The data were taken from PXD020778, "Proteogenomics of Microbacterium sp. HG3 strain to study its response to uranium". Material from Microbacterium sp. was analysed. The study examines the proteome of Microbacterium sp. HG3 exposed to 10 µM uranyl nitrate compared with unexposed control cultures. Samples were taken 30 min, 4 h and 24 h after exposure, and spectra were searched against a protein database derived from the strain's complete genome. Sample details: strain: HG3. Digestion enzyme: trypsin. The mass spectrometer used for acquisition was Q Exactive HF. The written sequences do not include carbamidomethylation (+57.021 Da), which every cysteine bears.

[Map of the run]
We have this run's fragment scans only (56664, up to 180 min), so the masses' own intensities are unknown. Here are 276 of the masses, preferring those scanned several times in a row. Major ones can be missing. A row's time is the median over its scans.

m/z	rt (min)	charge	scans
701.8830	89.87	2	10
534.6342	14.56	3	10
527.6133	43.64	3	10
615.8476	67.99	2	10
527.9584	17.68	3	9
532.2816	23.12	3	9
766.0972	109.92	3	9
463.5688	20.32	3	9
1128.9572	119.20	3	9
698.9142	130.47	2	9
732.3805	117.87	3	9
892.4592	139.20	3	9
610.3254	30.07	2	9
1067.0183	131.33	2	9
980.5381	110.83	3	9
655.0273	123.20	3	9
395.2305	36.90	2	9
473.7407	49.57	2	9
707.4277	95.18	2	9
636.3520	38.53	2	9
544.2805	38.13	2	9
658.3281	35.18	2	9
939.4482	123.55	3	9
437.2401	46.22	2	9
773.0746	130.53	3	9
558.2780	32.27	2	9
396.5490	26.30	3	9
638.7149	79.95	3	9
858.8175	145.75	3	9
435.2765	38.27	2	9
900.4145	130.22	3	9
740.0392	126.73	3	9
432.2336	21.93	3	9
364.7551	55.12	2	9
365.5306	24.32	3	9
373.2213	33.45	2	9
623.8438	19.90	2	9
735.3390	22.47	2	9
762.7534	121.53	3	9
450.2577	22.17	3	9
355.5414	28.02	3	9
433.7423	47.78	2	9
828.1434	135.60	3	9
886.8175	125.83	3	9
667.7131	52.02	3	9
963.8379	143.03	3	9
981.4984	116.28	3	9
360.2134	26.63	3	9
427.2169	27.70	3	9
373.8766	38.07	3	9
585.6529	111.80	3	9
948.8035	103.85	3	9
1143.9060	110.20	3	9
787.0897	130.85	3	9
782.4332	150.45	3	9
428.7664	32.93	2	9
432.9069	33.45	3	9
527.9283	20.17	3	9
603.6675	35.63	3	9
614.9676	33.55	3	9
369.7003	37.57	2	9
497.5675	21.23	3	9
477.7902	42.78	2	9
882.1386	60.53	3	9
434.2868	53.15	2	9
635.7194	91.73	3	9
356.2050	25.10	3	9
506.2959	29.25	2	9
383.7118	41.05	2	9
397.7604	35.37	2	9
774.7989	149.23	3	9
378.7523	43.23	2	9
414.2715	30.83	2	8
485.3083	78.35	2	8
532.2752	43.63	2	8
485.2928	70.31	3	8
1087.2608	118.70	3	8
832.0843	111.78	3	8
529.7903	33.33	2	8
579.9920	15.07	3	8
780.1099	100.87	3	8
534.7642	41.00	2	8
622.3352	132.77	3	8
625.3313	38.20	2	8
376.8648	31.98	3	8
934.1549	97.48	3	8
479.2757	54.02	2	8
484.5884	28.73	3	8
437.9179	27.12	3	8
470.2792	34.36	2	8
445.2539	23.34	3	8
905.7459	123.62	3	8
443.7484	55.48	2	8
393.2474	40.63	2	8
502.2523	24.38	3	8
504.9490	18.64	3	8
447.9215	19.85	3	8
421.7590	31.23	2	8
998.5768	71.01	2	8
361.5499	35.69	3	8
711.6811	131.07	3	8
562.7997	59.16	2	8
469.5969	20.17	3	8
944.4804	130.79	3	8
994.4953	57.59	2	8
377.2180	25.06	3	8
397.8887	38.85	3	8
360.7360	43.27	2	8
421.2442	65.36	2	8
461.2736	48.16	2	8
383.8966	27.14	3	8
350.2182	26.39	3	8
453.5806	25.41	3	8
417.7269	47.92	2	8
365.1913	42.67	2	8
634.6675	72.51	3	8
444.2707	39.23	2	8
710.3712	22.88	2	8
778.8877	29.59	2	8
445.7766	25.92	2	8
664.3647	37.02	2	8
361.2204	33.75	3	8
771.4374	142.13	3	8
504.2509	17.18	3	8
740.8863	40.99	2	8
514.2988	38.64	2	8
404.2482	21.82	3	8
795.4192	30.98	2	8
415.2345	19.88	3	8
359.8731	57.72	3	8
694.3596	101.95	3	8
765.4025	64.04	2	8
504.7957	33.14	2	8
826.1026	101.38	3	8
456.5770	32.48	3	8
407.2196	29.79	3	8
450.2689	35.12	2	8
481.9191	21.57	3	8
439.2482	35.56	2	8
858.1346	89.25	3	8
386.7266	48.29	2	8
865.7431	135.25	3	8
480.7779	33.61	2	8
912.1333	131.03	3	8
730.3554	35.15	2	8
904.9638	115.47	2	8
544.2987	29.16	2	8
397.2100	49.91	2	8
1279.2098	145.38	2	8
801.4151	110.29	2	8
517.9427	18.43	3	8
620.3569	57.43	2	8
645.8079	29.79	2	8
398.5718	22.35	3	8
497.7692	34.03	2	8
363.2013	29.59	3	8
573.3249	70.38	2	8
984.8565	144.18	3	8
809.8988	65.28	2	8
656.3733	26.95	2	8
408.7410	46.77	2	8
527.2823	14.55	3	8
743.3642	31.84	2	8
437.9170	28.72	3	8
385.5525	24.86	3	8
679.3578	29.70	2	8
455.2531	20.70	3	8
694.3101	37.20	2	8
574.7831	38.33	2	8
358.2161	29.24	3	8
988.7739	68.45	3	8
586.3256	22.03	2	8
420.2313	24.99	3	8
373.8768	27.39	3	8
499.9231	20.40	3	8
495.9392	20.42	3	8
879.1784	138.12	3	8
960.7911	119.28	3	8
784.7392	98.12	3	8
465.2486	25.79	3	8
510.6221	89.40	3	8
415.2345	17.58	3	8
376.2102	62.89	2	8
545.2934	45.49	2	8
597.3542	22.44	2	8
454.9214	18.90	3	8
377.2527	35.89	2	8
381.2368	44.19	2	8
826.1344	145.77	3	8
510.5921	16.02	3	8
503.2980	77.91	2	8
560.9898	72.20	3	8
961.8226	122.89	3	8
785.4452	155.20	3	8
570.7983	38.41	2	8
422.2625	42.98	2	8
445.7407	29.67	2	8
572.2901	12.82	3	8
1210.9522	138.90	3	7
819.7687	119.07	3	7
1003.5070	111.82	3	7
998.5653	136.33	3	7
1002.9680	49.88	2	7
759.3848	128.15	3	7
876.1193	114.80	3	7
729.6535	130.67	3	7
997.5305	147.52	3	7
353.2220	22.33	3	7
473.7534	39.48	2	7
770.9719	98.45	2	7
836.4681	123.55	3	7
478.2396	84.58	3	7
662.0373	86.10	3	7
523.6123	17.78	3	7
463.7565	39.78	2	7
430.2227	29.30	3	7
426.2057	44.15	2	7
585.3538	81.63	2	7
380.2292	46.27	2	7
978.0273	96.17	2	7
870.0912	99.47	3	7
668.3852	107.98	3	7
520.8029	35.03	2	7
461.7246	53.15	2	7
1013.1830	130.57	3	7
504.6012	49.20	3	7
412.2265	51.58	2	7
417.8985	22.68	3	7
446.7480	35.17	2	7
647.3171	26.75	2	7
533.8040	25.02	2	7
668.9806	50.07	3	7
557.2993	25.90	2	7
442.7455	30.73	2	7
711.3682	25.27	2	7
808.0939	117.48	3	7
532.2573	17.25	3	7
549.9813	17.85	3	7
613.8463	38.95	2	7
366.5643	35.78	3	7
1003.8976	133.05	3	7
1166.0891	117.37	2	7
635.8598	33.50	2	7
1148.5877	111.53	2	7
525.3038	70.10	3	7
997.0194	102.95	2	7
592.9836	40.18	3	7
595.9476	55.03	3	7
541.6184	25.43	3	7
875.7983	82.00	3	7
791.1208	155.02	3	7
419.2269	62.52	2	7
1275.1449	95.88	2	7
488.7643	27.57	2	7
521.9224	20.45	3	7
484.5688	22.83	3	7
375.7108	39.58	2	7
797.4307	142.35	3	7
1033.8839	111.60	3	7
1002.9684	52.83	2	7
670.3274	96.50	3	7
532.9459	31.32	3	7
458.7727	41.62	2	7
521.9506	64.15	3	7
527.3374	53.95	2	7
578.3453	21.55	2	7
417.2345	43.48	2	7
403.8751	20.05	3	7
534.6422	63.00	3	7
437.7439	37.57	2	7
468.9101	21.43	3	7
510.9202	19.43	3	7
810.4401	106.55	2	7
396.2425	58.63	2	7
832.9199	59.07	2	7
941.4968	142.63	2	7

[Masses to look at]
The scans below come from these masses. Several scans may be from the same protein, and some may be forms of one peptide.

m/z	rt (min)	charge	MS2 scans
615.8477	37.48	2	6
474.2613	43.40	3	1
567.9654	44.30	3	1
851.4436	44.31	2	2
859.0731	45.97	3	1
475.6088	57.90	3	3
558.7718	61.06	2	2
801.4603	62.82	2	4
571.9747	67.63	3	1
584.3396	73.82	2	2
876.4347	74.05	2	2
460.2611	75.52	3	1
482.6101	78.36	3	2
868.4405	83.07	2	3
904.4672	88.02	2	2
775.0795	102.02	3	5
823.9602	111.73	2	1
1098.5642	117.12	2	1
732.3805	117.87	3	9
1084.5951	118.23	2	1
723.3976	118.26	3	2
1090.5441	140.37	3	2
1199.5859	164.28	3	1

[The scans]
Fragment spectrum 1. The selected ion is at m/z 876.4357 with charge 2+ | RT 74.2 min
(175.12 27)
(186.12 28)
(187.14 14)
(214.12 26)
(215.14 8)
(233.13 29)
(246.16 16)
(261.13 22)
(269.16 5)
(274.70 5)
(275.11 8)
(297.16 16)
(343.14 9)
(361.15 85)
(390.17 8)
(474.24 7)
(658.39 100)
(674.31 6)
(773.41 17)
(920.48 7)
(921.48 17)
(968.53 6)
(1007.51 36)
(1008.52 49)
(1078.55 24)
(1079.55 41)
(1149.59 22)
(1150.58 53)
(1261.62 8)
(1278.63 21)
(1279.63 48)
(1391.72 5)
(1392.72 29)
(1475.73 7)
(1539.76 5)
Candidate peptides:
#1 NVM(ox)IEAASFDPTTIAR (very strong, 99%)
Labelled peaks:
175.12: y1
246.16: y2
658.39: y6
773.41: y7
920.48: y8
1007.51: y9
1078.55: y10
1149.59: y11
1278.63: y12
1391.72: y13
214.12: b2
361.15: b3
474.24: b4
674.31: b6
297.16: b3-CH4SO
343.14: b3-H2O
186.12: a2
187.14: int. TI-CO
215.14: int. TI
233.13: int. M(ox)I-CO
261.13: int. M(ox)I
390.17: int. M(ox)IE

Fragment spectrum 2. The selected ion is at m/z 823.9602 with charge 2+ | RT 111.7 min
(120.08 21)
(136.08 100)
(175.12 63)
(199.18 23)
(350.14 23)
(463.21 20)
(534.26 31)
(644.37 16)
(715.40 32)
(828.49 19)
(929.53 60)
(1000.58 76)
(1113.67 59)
Candidate peptides:
#1 ADYLAIATIAAGEIVR (very strong, 99%)
Protein: Branched-chain amino acid ABC transporter permease (NMQ05_05235, A0ACD4B8T0, Microbacterium maritypicum)
Labelled peaks:
175.12: y1
644.37: y6
715.40: y7
828.49: y8
929.53: y9
1000.58: y10
1113.67: y11
350.14: b3
463.21: b4
534.26: b5
136.08: immonium Y

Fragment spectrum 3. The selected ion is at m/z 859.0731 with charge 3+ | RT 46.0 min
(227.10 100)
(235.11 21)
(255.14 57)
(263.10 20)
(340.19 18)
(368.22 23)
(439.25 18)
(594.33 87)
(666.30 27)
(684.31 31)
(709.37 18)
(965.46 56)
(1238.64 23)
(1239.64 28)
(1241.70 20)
Candidate peptides:
#1 GNGGGTASVPAPETSAQQDAANPELVH (weak, 60%)
Labelled peaks:
255.14: y2
368.22: y3
594.33: y5
965.46: y9
684.31: b9-NH3
227.10: int. PE
340.19: int. PEL

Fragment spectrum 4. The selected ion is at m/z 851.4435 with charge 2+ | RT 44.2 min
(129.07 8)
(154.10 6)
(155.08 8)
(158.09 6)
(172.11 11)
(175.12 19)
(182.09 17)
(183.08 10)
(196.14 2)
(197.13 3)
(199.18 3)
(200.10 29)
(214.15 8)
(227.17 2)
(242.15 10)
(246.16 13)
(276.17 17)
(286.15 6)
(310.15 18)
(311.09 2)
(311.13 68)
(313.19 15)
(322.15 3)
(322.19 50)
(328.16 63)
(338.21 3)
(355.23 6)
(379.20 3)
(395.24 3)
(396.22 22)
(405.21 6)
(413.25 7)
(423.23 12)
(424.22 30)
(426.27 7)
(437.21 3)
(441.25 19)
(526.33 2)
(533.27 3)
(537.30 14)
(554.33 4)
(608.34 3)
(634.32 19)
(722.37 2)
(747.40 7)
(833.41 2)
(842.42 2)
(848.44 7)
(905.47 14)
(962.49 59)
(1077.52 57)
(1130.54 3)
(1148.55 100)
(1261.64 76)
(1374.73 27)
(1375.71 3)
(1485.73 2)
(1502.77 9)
Candidate peptides:
#1 QAQILADGGTITQETR (very strong, 99%)
Protein: Aspartyl/glutamyl-tRNA(Asn/Gln) amidotransferase subunit B (gatB, A0A4Y4B2E5, Microbacterium maritypicum)
Labelled peaks:
175.12: y1
276.17: y2
405.21: y3
533.27: y4
634.32: y5
747.40: y6
848.44: y7
905.47: y8
962.49: y9
1077.52: y10
1148.55: y11
1261.64: y12
1374.73: y13
1502.77: y14
200.10: b2
328.16: b3
441.25: b4
554.33: b5
158.09: y1-NH3
1130.54: y11-H2O
182.09: b2-H2O
183.08: b2-NH3
310.15: b3-H2O
311.13: b3-NH3
423.23: b4-H2O
424.22: b4-NH3
537.30: b5-NH3
608.34: b6-NH3
172.11: a2
413.25: a4
199.18: int. IL-CO
214.15: int. QI-CO
227.17: int. IL
242.15: int. QI
313.19: int. AQI
355.23: int. QIL
426.27: int. AQIL

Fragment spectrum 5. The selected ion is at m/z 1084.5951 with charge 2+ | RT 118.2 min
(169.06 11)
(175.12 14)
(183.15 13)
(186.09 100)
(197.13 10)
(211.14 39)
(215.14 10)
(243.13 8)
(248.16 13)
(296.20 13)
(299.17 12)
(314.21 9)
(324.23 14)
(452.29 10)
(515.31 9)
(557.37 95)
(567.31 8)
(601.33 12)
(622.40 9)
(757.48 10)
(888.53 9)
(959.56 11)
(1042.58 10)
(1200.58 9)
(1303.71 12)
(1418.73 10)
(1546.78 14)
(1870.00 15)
Candidate peptides:
#1 GQIPLLQDCLAAMSIPVLTK (very strong, 99%)
Labelled peaks:
248.16: y2
557.37: y5
757.48: y7
888.53: y8
959.56: y9
1303.71: y12
1418.73: y13
1546.78: y14
1870.00: y17
186.09: b2
299.17: b3
622.40: b6
169.06: b2-NH3
183.15: int. IP-CO
197.13: int. PV
211.14: int. IP
215.14: int. LT
296.20: int. VLT-H2O
314.21: int. VLT
324.23: int. IPL
452.29: int. QIPL
567.31: int. PLLQD

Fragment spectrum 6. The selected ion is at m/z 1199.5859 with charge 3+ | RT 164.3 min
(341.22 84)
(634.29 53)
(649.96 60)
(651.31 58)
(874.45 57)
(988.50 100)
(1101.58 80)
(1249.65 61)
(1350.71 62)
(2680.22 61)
Candidate peptides:
#1 QLVYM(ox)PTDTYLNEGIQTYTTFLNDLADALEK (weak, 45%)
#2 QIVYM(ox)PTDTYLNEGIQTYTTFLNDLADALEK (very weak, 15%)
Labelled peaks under the best match:
874.45: y8
988.50: y9
1101.58: y10
341.22: b3
651.31: b5
634.29: b5-NH3

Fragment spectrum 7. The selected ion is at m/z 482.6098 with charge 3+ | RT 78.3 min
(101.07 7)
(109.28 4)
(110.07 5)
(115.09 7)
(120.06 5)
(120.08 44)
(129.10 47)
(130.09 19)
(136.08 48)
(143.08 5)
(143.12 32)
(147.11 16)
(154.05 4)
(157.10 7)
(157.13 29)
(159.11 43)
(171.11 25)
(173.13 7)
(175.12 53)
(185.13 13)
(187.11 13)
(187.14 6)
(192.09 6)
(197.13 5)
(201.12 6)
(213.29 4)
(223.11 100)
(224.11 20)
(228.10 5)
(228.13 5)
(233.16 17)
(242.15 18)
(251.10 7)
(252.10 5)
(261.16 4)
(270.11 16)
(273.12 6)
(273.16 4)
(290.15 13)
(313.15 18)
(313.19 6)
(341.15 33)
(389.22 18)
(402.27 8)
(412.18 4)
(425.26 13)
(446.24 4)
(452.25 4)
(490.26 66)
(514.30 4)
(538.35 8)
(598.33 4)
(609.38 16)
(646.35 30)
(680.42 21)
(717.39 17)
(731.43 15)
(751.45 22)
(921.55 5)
Candidate peptides:
#1 FIQGLGLAGVTVDR (very strong, 99%)
Protein: Large ribosomal subunit protein bL20 (rplT, A0A4Y4B6B8, Microbacterium maritypicum)
Labelled peaks:
175.12: y1
290.15: y2
490.26: y4
646.35: y6
717.39: y7
261.16: b2
389.22: b3
446.24: b4
273.12: y2-NH3
598.33: b6-H2O
233.16: a2
228.13: int. GLG
242.15: int. GLA
101.07: immonium Q
120.08: immonium F

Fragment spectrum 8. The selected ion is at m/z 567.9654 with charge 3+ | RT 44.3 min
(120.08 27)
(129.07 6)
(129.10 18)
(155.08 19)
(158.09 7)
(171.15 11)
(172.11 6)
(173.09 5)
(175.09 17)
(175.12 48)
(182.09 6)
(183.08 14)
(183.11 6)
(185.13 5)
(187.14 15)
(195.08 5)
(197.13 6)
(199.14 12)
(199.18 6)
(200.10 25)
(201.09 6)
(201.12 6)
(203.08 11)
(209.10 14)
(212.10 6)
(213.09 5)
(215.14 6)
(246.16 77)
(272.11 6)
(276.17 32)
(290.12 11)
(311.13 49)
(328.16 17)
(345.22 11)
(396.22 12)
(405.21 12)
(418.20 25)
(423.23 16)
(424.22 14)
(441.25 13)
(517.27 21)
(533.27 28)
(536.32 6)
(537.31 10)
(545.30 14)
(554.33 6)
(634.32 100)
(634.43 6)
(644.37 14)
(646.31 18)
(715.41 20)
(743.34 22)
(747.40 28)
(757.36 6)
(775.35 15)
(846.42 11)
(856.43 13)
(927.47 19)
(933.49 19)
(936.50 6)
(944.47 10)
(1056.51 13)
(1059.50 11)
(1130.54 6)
Same neutral mass as scan 4, at another charge and at about the same time. Shared peaks include that scan's b4, b5, y1, y2, y3, y4, y5 and y6.
Candidate peptides:
#1 QAQILADGGTITQETR (very strong, 99%)
Protein: Aspartyl/glutamyl-tRNA(Asn/Gln) amidotransferase subunit B (gatB, A0A4Y4B2E5, Microbacterium maritypicum)
Labelled peaks:
175.12: y1
276.17: y2
405.21: y3
533.27: y4
634.32: y5
747.40: y6
200.10: b2
328.16: b3
441.25: b4
554.33: b5
158.09: y1-NH3
944.47: y9-H2O
1059.50: y10-H2O
1130.54: y11-H2O
182.09: b2-H2O
183.08: b2-NH3
311.13: b3-NH3
423.23: b4-H2O
424.22: b4-NH3
536.32: b5-H2O
537.31: b5-NH3
172.11: a2
185.13: int. LA
187.14: int. TI-CO
197.13: int. TI-H2O
215.14: int. TI
Probably mixed in: VWRDGELAEEVGDAR [z=3] - y2 246.16, y4 418.20, y5 517.27, y6 646.31, b6 743.34, y7 775.35, b7 856.43, b8 927.47, b9 1056.51

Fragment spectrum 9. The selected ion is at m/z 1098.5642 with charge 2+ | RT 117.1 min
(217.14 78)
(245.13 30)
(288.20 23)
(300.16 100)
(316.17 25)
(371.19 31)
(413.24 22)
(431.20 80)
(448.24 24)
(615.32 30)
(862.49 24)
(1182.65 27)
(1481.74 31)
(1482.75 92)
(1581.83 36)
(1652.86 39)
Candidate peptides:
#1 MLADLAVN(deam)DAATFTTLVETAK (moderate, 75%)
#2 MLADLAVNDAATFTTLVETAK with an M+1 precursor (very weak, 5%)
Protein: Large ribosomal subunit protein bL20 (rplT, A0A4Y4B6B8, Microbacterium maritypicum), if the peptide is right
Labelled peaks under the best match:
448.24: y4
862.49: y8
1482.75: y14
1581.83: y15
1652.86: y16
245.13: b2
316.17: b3
431.20: b4
615.32: b6
217.14: a2
300.16: int. LAD
371.19: int. ADLA
413.24: int. LADL

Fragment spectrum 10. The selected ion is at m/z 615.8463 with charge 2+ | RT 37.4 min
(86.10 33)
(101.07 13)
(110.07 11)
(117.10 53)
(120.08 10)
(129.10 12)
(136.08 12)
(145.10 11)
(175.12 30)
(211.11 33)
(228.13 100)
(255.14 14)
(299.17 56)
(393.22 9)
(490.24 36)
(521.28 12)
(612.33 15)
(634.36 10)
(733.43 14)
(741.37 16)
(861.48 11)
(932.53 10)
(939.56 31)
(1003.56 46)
Candidate peptides:
#1 VQAAGAVIGAVM(ox)K (very strong, 99%)
Protein: Aspartyl/glutamyl-tRNA(Asn/Gln) amidotransferase subunit B (gatB, A0A4Y4B2E5, Microbacterium maritypicum)
Labelled peaks:
393.22: y3
521.28: y5
634.36: y6
733.43: y7
861.48: y9
932.53: y10
1003.56: y11
228.13: b2
299.17: b3
129.10: y1-H2O
939.56: y11-CH4SO
211.11: b2-NH3
86.10: immonium L/I
101.07: immonium Q

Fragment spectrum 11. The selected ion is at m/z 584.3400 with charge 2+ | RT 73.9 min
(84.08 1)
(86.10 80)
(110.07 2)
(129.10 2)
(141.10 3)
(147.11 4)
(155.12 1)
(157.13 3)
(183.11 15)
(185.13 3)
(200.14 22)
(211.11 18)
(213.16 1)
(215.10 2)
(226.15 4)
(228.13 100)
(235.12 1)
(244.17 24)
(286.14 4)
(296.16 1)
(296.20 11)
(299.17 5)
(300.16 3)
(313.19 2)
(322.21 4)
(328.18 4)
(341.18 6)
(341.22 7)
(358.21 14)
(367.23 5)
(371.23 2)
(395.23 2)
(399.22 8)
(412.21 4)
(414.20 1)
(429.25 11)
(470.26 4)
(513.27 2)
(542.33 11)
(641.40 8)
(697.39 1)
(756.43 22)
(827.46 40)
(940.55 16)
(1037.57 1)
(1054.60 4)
Candidate peptides:
#1 LNIADVLANPK (very strong, 99%)
Protein: ParA family protein (NMQ05_07075, A0ACD4BA50, Microbacterium maritypicum)
Labelled peaks:
147.11: y1
244.17: y2
358.21: y3
429.25: y4
542.33: y5
641.40: y6
756.43: y7
827.46: y8
940.55: y9
228.13: b2
341.22: b3
129.10: y1-H2O
226.15: y2-H2O
341.18: y3-NH3
1037.57: y10-NH3
211.11: b2-NH3
395.23: b4-NH3
200.14: a2
157.13: int. IA-CO
185.13: int. IA
213.16: int. VL
215.10: int. DV
286.14: int. ADV
299.17: int. NIA
300.16: int. IAD
328.18: int. DVL
399.22: int. IADV
414.20: int. NIAD
84.08: immonium K-NH3
86.10: immonium L/I

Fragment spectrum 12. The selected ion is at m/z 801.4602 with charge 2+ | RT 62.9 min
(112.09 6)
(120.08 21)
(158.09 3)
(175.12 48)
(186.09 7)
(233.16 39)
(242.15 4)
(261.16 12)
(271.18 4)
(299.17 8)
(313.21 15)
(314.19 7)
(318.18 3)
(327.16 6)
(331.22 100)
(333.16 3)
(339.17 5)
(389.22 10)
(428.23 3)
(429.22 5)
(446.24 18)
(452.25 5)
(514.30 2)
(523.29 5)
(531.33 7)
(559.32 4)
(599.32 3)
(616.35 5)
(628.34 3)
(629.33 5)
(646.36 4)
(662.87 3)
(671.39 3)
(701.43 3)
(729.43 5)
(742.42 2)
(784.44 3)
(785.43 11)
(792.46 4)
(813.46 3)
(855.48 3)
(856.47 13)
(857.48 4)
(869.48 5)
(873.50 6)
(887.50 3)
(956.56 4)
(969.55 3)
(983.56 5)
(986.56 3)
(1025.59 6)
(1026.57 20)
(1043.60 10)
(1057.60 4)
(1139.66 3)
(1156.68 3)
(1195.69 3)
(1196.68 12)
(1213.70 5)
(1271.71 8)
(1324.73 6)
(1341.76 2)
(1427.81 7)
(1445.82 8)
Relative to scan 7, the neutral mass is about 156.10 Da heavier. Shared peaks include scan 7's b2, b3, b4 and y1. Shifted by that mass: that scan's y4 to 646.36 (y5 here), y7 to 873.50 (y8 here).
Candidate peptides:
#1 FIQGLGLAGVTVDRR (very strong, 99%)
Protein: Large ribosomal subunit protein bL20 (rplT, A0A4Y4B6B8, Microbacterium maritypicum)
Labelled peaks:
175.12: y1
331.22: y2
646.36: y5
873.50: y8
1043.60: y10
1213.70: y12
1341.76: y13
671.39: y13 2+
261.16: b2
389.22: b3
446.24: b4
559.32: b5
616.35: b6
729.43: b7
857.48: b9
956.56: b10
1057.60: b11
1156.68: b12
1271.71: b13
1427.81: b14
158.09: y1-NH3
313.21: y2-H2O
314.19: y2-NH3
628.34: y5-H2O
629.33: y5-NH3
784.44: y7-H2O
785.43: y7-NH3
855.48: y8-H2O
856.47: y8-NH3
969.55: y9-NH3
1025.59: y10-H2O
1026.57: y10-NH3
1195.69: y12-H2O
1196.68: y12-NH3
1324.73: y13-NH3
662.87: y13-NH3 2+
428.23: b4-H2O
429.22: b4-NH3
599.32: b6-NH3
1139.66: b12-NH3
233.16: a2
531.33: a5
701.43: a7
792.46: p-H2O 2+
186.09: int. QG
242.15: int. IQ
299.17: int. IQG
112.09: immonium R-NH3
120.08: immonium F

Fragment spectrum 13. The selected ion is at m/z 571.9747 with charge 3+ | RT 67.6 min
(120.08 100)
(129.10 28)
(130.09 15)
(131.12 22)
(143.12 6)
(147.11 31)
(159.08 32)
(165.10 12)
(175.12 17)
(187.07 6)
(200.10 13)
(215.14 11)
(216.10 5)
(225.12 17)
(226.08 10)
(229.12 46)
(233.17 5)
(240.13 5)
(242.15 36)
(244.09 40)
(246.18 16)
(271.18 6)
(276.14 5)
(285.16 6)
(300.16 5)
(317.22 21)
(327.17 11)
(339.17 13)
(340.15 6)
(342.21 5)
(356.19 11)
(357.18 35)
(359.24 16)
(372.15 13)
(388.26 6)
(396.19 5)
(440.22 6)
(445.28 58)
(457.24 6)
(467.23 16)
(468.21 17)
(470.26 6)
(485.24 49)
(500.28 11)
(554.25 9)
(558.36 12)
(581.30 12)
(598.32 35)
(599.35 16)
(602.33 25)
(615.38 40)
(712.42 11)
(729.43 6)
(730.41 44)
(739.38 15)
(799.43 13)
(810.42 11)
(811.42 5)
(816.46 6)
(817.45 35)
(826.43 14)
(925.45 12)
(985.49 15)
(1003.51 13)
Candidate peptides:
#1 LQNEILDASNGLGAAVK with an M+1 precursor (strong, 90%)
Protein: 30S ribosomal protein S7 (rpsG, A0ACD4B4C4, Microbacterium maritypicum)
Labelled peaks:
147.11: y1
246.18: y2
317.22: y3
388.26: y4
445.28: y5
558.36: y6
615.38: y7
729.43: y8
816.46: y9
242.15: b2
356.19: b3
485.24: b4
598.32: b5
826.43: b7
129.10: y1-H2O
130.09: y1-NH3
799.43: y9-NH3
985.49: y11-NH3
225.12: b2-NH3
339.17: b3-NH3
467.23: b4-H2O
468.21: b4-NH3
581.30: b5-NH3
457.24: a4
159.08: int. AS
187.07: int. DA
200.10: int. GAA
216.10: int. NE-CO
226.08: int. NE-H2O
229.12: int. LD
244.09: int. NE
285.16: int. NGL
300.16: int. LDA
357.18: int. NEI
372.15: int. QNE
470.26: int. NEIL

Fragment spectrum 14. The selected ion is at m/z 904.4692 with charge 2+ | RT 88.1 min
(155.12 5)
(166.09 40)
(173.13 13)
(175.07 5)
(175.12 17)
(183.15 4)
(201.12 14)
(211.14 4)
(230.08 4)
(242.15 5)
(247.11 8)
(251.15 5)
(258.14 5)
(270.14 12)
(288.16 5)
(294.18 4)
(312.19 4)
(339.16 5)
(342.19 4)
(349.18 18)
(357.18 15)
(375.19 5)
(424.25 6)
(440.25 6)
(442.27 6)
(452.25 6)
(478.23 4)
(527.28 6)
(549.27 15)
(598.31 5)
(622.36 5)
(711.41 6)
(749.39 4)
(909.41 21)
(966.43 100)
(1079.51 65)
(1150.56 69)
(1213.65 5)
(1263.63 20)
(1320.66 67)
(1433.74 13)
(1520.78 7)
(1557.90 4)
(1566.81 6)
Candidate peptides:
#1 SSISLGLALGCSIAESSR (very strong, 99%)
Protein: Aspartyl/glutamyl-tRNA(Asn/Gln) amidotransferase subunit B (gatB, A0A4Y4B2E5, Microbacterium maritypicum)
Labelled peaks:
175.12: y1
349.18: y3
478.23: y4
549.27: y5
749.39: y7
909.41: y8
966.43: y9
1079.51: y10
1150.56: y11
1263.63: y12
1320.66: y13
1433.74: y14
1520.78: y15
175.07: b2
288.16: b3
375.19: b4
270.14: b3-H2O
357.18: b4-H2O
527.28: b6-H2O
711.41: b8-H2O
173.13: int. SI-CO
201.12: int. SI
242.15: int. GLA
258.14: int. SLG

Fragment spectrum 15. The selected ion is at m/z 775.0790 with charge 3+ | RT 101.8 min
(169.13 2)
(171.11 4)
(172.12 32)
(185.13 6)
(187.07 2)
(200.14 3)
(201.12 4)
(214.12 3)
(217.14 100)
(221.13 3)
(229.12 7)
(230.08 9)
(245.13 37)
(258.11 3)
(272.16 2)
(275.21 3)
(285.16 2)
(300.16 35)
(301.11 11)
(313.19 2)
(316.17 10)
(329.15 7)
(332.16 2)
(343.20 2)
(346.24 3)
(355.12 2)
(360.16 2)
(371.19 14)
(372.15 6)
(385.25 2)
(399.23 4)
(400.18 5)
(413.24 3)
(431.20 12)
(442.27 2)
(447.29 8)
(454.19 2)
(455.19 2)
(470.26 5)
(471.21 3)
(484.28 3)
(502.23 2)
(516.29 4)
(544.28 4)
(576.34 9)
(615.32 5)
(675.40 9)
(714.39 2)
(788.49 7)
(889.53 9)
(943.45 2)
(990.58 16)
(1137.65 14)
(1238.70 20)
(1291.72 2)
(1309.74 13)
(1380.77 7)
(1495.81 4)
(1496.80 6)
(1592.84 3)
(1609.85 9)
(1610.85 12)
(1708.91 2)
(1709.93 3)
Candidate peptides:
#1 MLADLAVNDAATFTTLVETAKK (very strong, 99%)
Protein: Large ribosomal subunit protein bL20 (rplT, A0A4Y4B6B8, Microbacterium maritypicum)
Labelled peaks:
275.21: y2
346.24: y3
447.29: y4
576.34: y5
675.40: y6
788.49: y7
889.53: y8
990.58: y9
1137.65: y10
1238.70: y11
1309.74: y12
1380.77: y13
1495.81: y14
1609.85: y15
1708.91: y16
245.13: b2
316.17: b3
431.20: b4
544.28: b5
615.32: b6
714.39: b7
943.45: b9
1291.72: y12-H2O
217.14: a2
516.29: a5
171.11: int. AV
185.13: int. LA
187.07: int. AD
200.14: int. AK
201.12: int. DL-CO
214.12: int. VN
229.12: int. DL
230.08: int. ND
258.11: int. DAA
285.16: int. AVN
300.16: int. LAD
301.11: int. NDA
329.15: int. VND
371.19: int. ADLA
372.15: int. NDAA
399.23: int. DLAV
400.18: int. AVND
413.24: int. LADL
1496.80: y14 iso1
1610.85: y15 iso1

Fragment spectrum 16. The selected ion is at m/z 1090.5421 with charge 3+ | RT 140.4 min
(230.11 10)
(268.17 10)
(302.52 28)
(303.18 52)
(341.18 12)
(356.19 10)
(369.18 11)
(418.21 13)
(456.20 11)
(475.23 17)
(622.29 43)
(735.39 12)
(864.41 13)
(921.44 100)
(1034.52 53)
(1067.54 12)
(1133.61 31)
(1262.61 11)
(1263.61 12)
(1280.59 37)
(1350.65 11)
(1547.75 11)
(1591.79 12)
Candidate peptides:
#1 VGGFVASAEGFTGQPGVINGSSDVLGEIFGDAGR with an M+2 precursor (moderate, 75%)
#2 VGGFVASAEGFTGQPGVIN(deam)GSSDVLGEIFGDAGR with an M+1 precursor (very weak, 10%)
Protein: RidA family protein (PWF71_13050, A0AAJ5V9X6, Microbacterium maritypicum)
Labelled peaks under the best match:
303.18: y3
418.21: y4
475.23: y5
622.29: y6
735.39: y7
864.41: y8
921.44: y9
1034.52: y10
1133.61: y11
1547.75: y32-NH3 2+
230.11: int. ASA

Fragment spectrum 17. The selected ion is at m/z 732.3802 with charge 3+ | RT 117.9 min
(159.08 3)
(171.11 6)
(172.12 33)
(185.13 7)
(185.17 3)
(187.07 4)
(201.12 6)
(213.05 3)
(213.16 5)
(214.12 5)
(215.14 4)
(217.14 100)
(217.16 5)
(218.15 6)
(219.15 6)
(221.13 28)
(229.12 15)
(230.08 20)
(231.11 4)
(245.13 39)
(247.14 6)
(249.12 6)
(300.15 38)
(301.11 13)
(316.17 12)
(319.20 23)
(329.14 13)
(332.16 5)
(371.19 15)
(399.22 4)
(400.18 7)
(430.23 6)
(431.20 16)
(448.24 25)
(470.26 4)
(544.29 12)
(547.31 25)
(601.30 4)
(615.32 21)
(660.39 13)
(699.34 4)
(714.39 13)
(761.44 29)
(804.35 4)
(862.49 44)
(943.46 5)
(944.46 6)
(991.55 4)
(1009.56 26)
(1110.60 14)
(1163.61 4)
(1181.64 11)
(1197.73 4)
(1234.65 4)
Compared with scan 15, this peptide measures about 128.10 Da lighter. Shared peaks include that scan's b2, b3, b4, b5, b6, b7 and b9. Shifted by that mass: scan 15's y3 to 218.15 (y2 here), y4 to 319.20 (y3 here), y5 to 448.24 (y4 here), y6 to 547.31 (y5 here), y7 to 660.39 (y6 here).
Candidate peptides:
#1 MLADLAVNDAATFTTLVETAK (very strong, 99%)
Protein: Large ribosomal subunit protein bL20 (rplT, A0A4Y4B6B8, Microbacterium maritypicum)
Labelled peaks:
218.15: y2
319.20: y3
448.24: y4
547.31: y5
660.39: y6
761.44: y7
862.49: y8
1009.56: y9
1110.60: y10
1181.64: y11
245.13: b2
316.17: b3
431.20: b4
544.29: b5
615.32: b6
714.39: b7
943.46: b9
201.12: y2-NH3
430.23: y4-H2O
991.55: y9-H2O
1234.65: y12-H2O
217.14: a2
159.08: int. AD-CO
171.11: int. AV
185.13: int. LA
185.17: int. LV-CO
187.07: int. AD
213.16: int. LV
214.12: int. VN
215.14: int. TL
221.13: int. TF-CO
229.12: int. DL
230.08: int. ND
231.11: int. TF-H2O
249.12: int. TF
300.15: int. LAD
301.11: int. NDA
329.14: int. VND
371.19: int. ADLA
399.22: int. DLAV
400.18: int. AVND

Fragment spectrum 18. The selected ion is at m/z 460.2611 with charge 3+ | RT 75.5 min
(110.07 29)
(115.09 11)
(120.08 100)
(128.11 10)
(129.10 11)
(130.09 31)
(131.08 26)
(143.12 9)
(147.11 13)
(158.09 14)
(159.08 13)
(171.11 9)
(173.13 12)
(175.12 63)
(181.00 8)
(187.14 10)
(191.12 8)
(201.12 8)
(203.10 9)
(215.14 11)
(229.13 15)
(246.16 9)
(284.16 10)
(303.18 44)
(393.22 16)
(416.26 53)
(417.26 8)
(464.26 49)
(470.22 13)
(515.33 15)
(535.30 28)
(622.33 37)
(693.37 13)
Candidate peptides:
#1 TTVTLGLASAAFAR (very strong, 99%)
Protein: ParA family protein (NMQ05_07075, A0ACD4BA50, Microbacterium maritypicum)
Labelled peaks:
175.12: y1
246.16: y2
393.22: y3
464.26: y4
535.30: y5
622.33: y6
693.37: y7
203.10: b2
158.09: y1-NH3
229.13: y2-NH3
284.16: b3-H2O
131.08: int. AS-CO
143.12: int. LG-CO
159.08: int. AS
171.11: int. LG
173.13: int. TV-CO
187.14: int. TL-CO
201.12: int. TV
215.14: int. TL
120.08: immonium F
Probably mixed in: NAHFFFTVLGAR [z=3] - y3 303.18, y4 416.26, b4 470.22, y5 515.33

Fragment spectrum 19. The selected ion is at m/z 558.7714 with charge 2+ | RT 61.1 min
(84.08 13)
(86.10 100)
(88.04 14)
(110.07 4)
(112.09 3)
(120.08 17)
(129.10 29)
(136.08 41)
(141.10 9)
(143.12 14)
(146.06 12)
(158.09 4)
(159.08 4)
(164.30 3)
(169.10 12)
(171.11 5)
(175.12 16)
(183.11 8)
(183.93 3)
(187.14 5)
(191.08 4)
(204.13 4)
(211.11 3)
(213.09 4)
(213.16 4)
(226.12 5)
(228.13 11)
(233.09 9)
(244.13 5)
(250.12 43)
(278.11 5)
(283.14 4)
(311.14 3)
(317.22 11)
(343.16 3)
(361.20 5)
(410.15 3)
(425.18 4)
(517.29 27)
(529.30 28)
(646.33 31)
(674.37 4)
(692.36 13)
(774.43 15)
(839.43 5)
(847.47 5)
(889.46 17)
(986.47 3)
Candidate peptides:
#1 NYFYPDLGK (very strong, 99%)
Protein: Aspartyl/glutamyl-tRNA(Asn/Gln) amidotransferase subunit B (gatB, A0A4Y4B2E5, Microbacterium maritypicum)
Labelled peaks:
204.13: y2
317.22: y3
529.30: y5
692.36: y6
839.43: y7
278.11: b2
425.18: b3
129.10: y1-H2O
250.12: a2
143.12: int. LG-CO
171.11: int. LG
213.09: int. PD
283.14: int. YF-CO
311.14: int. YF
84.08: immonium K-NH3
86.10: immonium L/I
88.04: immonium D
120.08: immonium F
136.08: immonium Y

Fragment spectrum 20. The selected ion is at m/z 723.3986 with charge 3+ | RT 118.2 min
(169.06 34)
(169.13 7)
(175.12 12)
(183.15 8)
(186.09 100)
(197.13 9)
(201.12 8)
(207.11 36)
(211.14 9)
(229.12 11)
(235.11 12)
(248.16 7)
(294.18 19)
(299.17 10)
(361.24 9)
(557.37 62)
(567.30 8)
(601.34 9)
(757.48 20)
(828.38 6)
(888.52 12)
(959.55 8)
The same neutral mass as scan 5, at another charge and at about the same time. The peaks in common include that scan's b2, b3, y2, y5, y7, y8 and y9.
Candidate peptides:
#1 GQIPLLQDCLAAMSIPVLTK (strong, 90%)
Labelled peaks:
248.16: y2
361.24: y3
557.37: y5
757.48: y7
888.52: y8
959.55: y9
186.09: b2
299.17: b3
169.06: b2-NH3
169.13: int. PV-CO
183.15: int. IP-CO
197.13: int. PV
201.12: int. SI
211.14: int. IP

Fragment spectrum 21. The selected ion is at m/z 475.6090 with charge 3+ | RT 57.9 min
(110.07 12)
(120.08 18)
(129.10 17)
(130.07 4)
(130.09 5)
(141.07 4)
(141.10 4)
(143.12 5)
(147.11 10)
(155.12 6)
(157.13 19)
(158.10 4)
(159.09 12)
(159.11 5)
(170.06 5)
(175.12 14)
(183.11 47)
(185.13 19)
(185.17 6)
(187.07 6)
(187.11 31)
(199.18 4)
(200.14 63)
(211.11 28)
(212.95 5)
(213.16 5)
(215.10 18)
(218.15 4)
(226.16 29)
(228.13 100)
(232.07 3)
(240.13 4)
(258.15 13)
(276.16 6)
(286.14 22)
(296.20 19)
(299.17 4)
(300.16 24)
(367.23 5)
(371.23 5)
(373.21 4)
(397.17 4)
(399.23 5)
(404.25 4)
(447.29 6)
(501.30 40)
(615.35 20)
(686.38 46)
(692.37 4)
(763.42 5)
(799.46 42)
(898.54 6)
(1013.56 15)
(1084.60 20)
Compared with scan 11, the neutral mass is about 257.14 Da heavier. Recurring here: that scan's b2 and y1. Moved by the same mass: that scan's y2 to 501.30 (y4 here), y3 to 615.35 (y5 here), y4 to 686.38 (y6 here), y5 to 799.46 (y7 here), y6 to 898.54 (y8 here).
Candidate peptides:
#1 LNIADVLANPKEK (very strong, 99%)
Protein: ParA family protein (NMQ05_07075, A0ACD4BA50, Microbacterium maritypicum)
Labelled peaks:
147.11: y1
276.16: y2
404.25: y3
501.30: y4
615.35: y5
686.38: y6
799.46: y7
898.54: y8
1013.56: y9
1084.60: y10
228.13: b2
129.10: y1-H2O
130.09: y1-NH3
258.15: y2-H2O
130.07: y2-NH3 2+
299.17: y5-H2O 2+
211.11: b2-NH3
200.14: a2
157.13: int. IA-CO
185.13: int. IA
185.17: int. VL-CO
187.07: int. AD
187.11: int. DV-CO
213.16: int. VL
215.10: int. DV
226.16: int. PK
286.14: int. ADV
300.16: int. IAD
399.23: int. IADV

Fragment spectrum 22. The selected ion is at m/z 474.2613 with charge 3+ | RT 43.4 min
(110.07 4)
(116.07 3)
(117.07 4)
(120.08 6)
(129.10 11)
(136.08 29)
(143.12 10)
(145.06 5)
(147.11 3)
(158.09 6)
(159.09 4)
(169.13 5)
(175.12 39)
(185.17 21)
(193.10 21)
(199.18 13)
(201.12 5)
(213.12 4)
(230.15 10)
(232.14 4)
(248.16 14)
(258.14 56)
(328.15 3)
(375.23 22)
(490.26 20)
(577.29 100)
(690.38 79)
Candidate peptides: no confident match
A peptide near this m/z would explain some peaks: SGLLSDVTR [z=2] - b2 145.06, y1 175.12, b3 258.14, y3 375.23, y4 490.26, y5 577.29, y6 690.38

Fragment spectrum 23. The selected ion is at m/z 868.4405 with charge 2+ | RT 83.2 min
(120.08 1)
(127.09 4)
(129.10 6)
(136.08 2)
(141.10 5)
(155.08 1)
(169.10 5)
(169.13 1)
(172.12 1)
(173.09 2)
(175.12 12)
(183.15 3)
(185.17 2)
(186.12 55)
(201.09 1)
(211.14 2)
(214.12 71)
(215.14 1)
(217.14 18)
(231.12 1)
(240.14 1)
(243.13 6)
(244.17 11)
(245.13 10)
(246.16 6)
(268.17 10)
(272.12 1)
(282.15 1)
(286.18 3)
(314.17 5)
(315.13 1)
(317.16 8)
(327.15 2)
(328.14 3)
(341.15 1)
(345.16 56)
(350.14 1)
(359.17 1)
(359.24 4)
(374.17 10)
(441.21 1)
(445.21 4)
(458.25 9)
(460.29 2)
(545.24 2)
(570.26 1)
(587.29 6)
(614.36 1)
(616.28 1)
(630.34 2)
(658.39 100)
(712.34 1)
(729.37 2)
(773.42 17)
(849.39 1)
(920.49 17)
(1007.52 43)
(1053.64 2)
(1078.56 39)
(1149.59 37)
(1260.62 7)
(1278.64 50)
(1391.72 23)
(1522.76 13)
Against scan 1, this peptide measures about 15.99 Da lighter. Shared peaks include that scan's y6, y7, y8, y9, y10, y11, y12 and y13. Moved by the same mass: scan 1's b3 to 345.16, b4 to 458.25.
Candidate peptides:
#1 NVMIEAASFDPTTIAR (very strong, 99%)
Labelled peaks:
175.12: y1
246.16: y2
359.24: y3
460.29: y4
658.39: y6
773.42: y7
920.49: y8
1007.52: y9
1078.56: y10
1149.59: y11
1278.64: y12
1391.72: y13
1522.76: y14
214.12: b2
345.16: b3
458.25: b4
587.29: b5
1260.62: y12-H2O
327.15: b3-H2O
328.14: b3-NH3
441.21: b4-NH3
570.26: b5-NH3
712.34: b7-NH3
186.12: a2
317.16: a3
173.09: int. EA-CO
201.09: int. EA
215.14: int. TI
217.14: int. MI-CO
231.12: int. VM
243.13: int. IE
245.13: int. MI
268.17: int. TIA-H2O
272.12: int. EAA
286.18: int. TIA
314.17: int. IEA
350.14: int. SFD
374.17: int. MIE
445.21: int. MIEA
120.08: immonium F

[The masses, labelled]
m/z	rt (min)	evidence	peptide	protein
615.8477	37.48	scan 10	VQAAGAVIGAVM(ox)K	gatB
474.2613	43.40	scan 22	unassigned	-
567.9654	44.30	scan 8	QAQILADGGTITQETR	gatB
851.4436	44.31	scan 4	QAQILADGGTITQETR	gatB
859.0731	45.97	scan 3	GNGGGTASVPAPETSAQQDAANPELVH (uncertain)	-
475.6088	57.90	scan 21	LNIADVLANPKEK	ParA family protein (A0ACD4BA50)
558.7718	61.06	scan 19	NYFYPDLGK	gatB
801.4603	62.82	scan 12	FIQGLGLAGVTVDRR	rplT
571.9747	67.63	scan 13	LQNEILDASNGLGAAVK with an M+1 precursor	rpsG
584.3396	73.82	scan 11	LNIADVLANPK	ParA family protein (A0ACD4BA50)
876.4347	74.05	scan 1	NVM(ox)IEAASFDPTTIAR	-
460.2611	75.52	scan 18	TTVTLGLASAAFAR	ParA family protein (A0ACD4BA50)
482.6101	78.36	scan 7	FIQGLGLAGVTVDR	rplT
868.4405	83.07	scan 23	NVMIEAASFDPTTIAR	-
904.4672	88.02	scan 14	SSISLGLALGCSIAESSR	gatB
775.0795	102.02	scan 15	MLADLAVNDAATFTTLVETAKK	rplT
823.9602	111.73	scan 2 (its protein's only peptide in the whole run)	ADYLAIATIAAGEIVR	Branched-chain amino acid ABC transporter permease (A0ACD4B8T0) (rests on one peptide)
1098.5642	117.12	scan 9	MLADLAVN(deam)DAATFTTLVETAK (uncertain)	rplT, if the peptide is right
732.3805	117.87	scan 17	MLADLAVNDAATFTTLVETAK	rplT
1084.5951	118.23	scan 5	GQIPLLQDCLAAMSIPVLTK	-
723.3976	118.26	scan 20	GQIPLLQDCLAAMSIPVLTK	-
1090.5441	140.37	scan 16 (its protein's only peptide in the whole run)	VGGFVASAEGFTGQPGVINGSSDVLGEIFGDAGR with an M+2 precursor (uncertain)	RidA family protein (A0AAJ5V9X6) (rests on one peptide)
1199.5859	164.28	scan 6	QLVYM(ox)PTDTYLNEGIQTYTTFLNDLADALEK (only a guess)	-

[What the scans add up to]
- Scans 4, 8, 10, 14 and 19: 4 peptides of Aspartyl/glutamyl-tRNA(Asn/Gln) amidotransferase subunit B (gatB, A0A4Y4B2E5, Microbacterium maritypicum). These scans cover residues 76-93, 98-106, 263-278 and 471-483 of its 504 residues.
- Scans 7, 12, 15 and 17: 4 peptides of Large ribosomal subunit protein bL20 (rplT, A0A4Y4B6B8, Microbacterium maritypicum). These scans cover residues 79-115 of its 128 residues. Scan 9 may belong here too.
- Scans 11, 18 and 21: 3 peptides of ParA family protein (NMQ05_07075, A0ACD4BA50, Microbacterium maritypicum). These scans cover residues 16-29 and 56-68 of its 270 residues.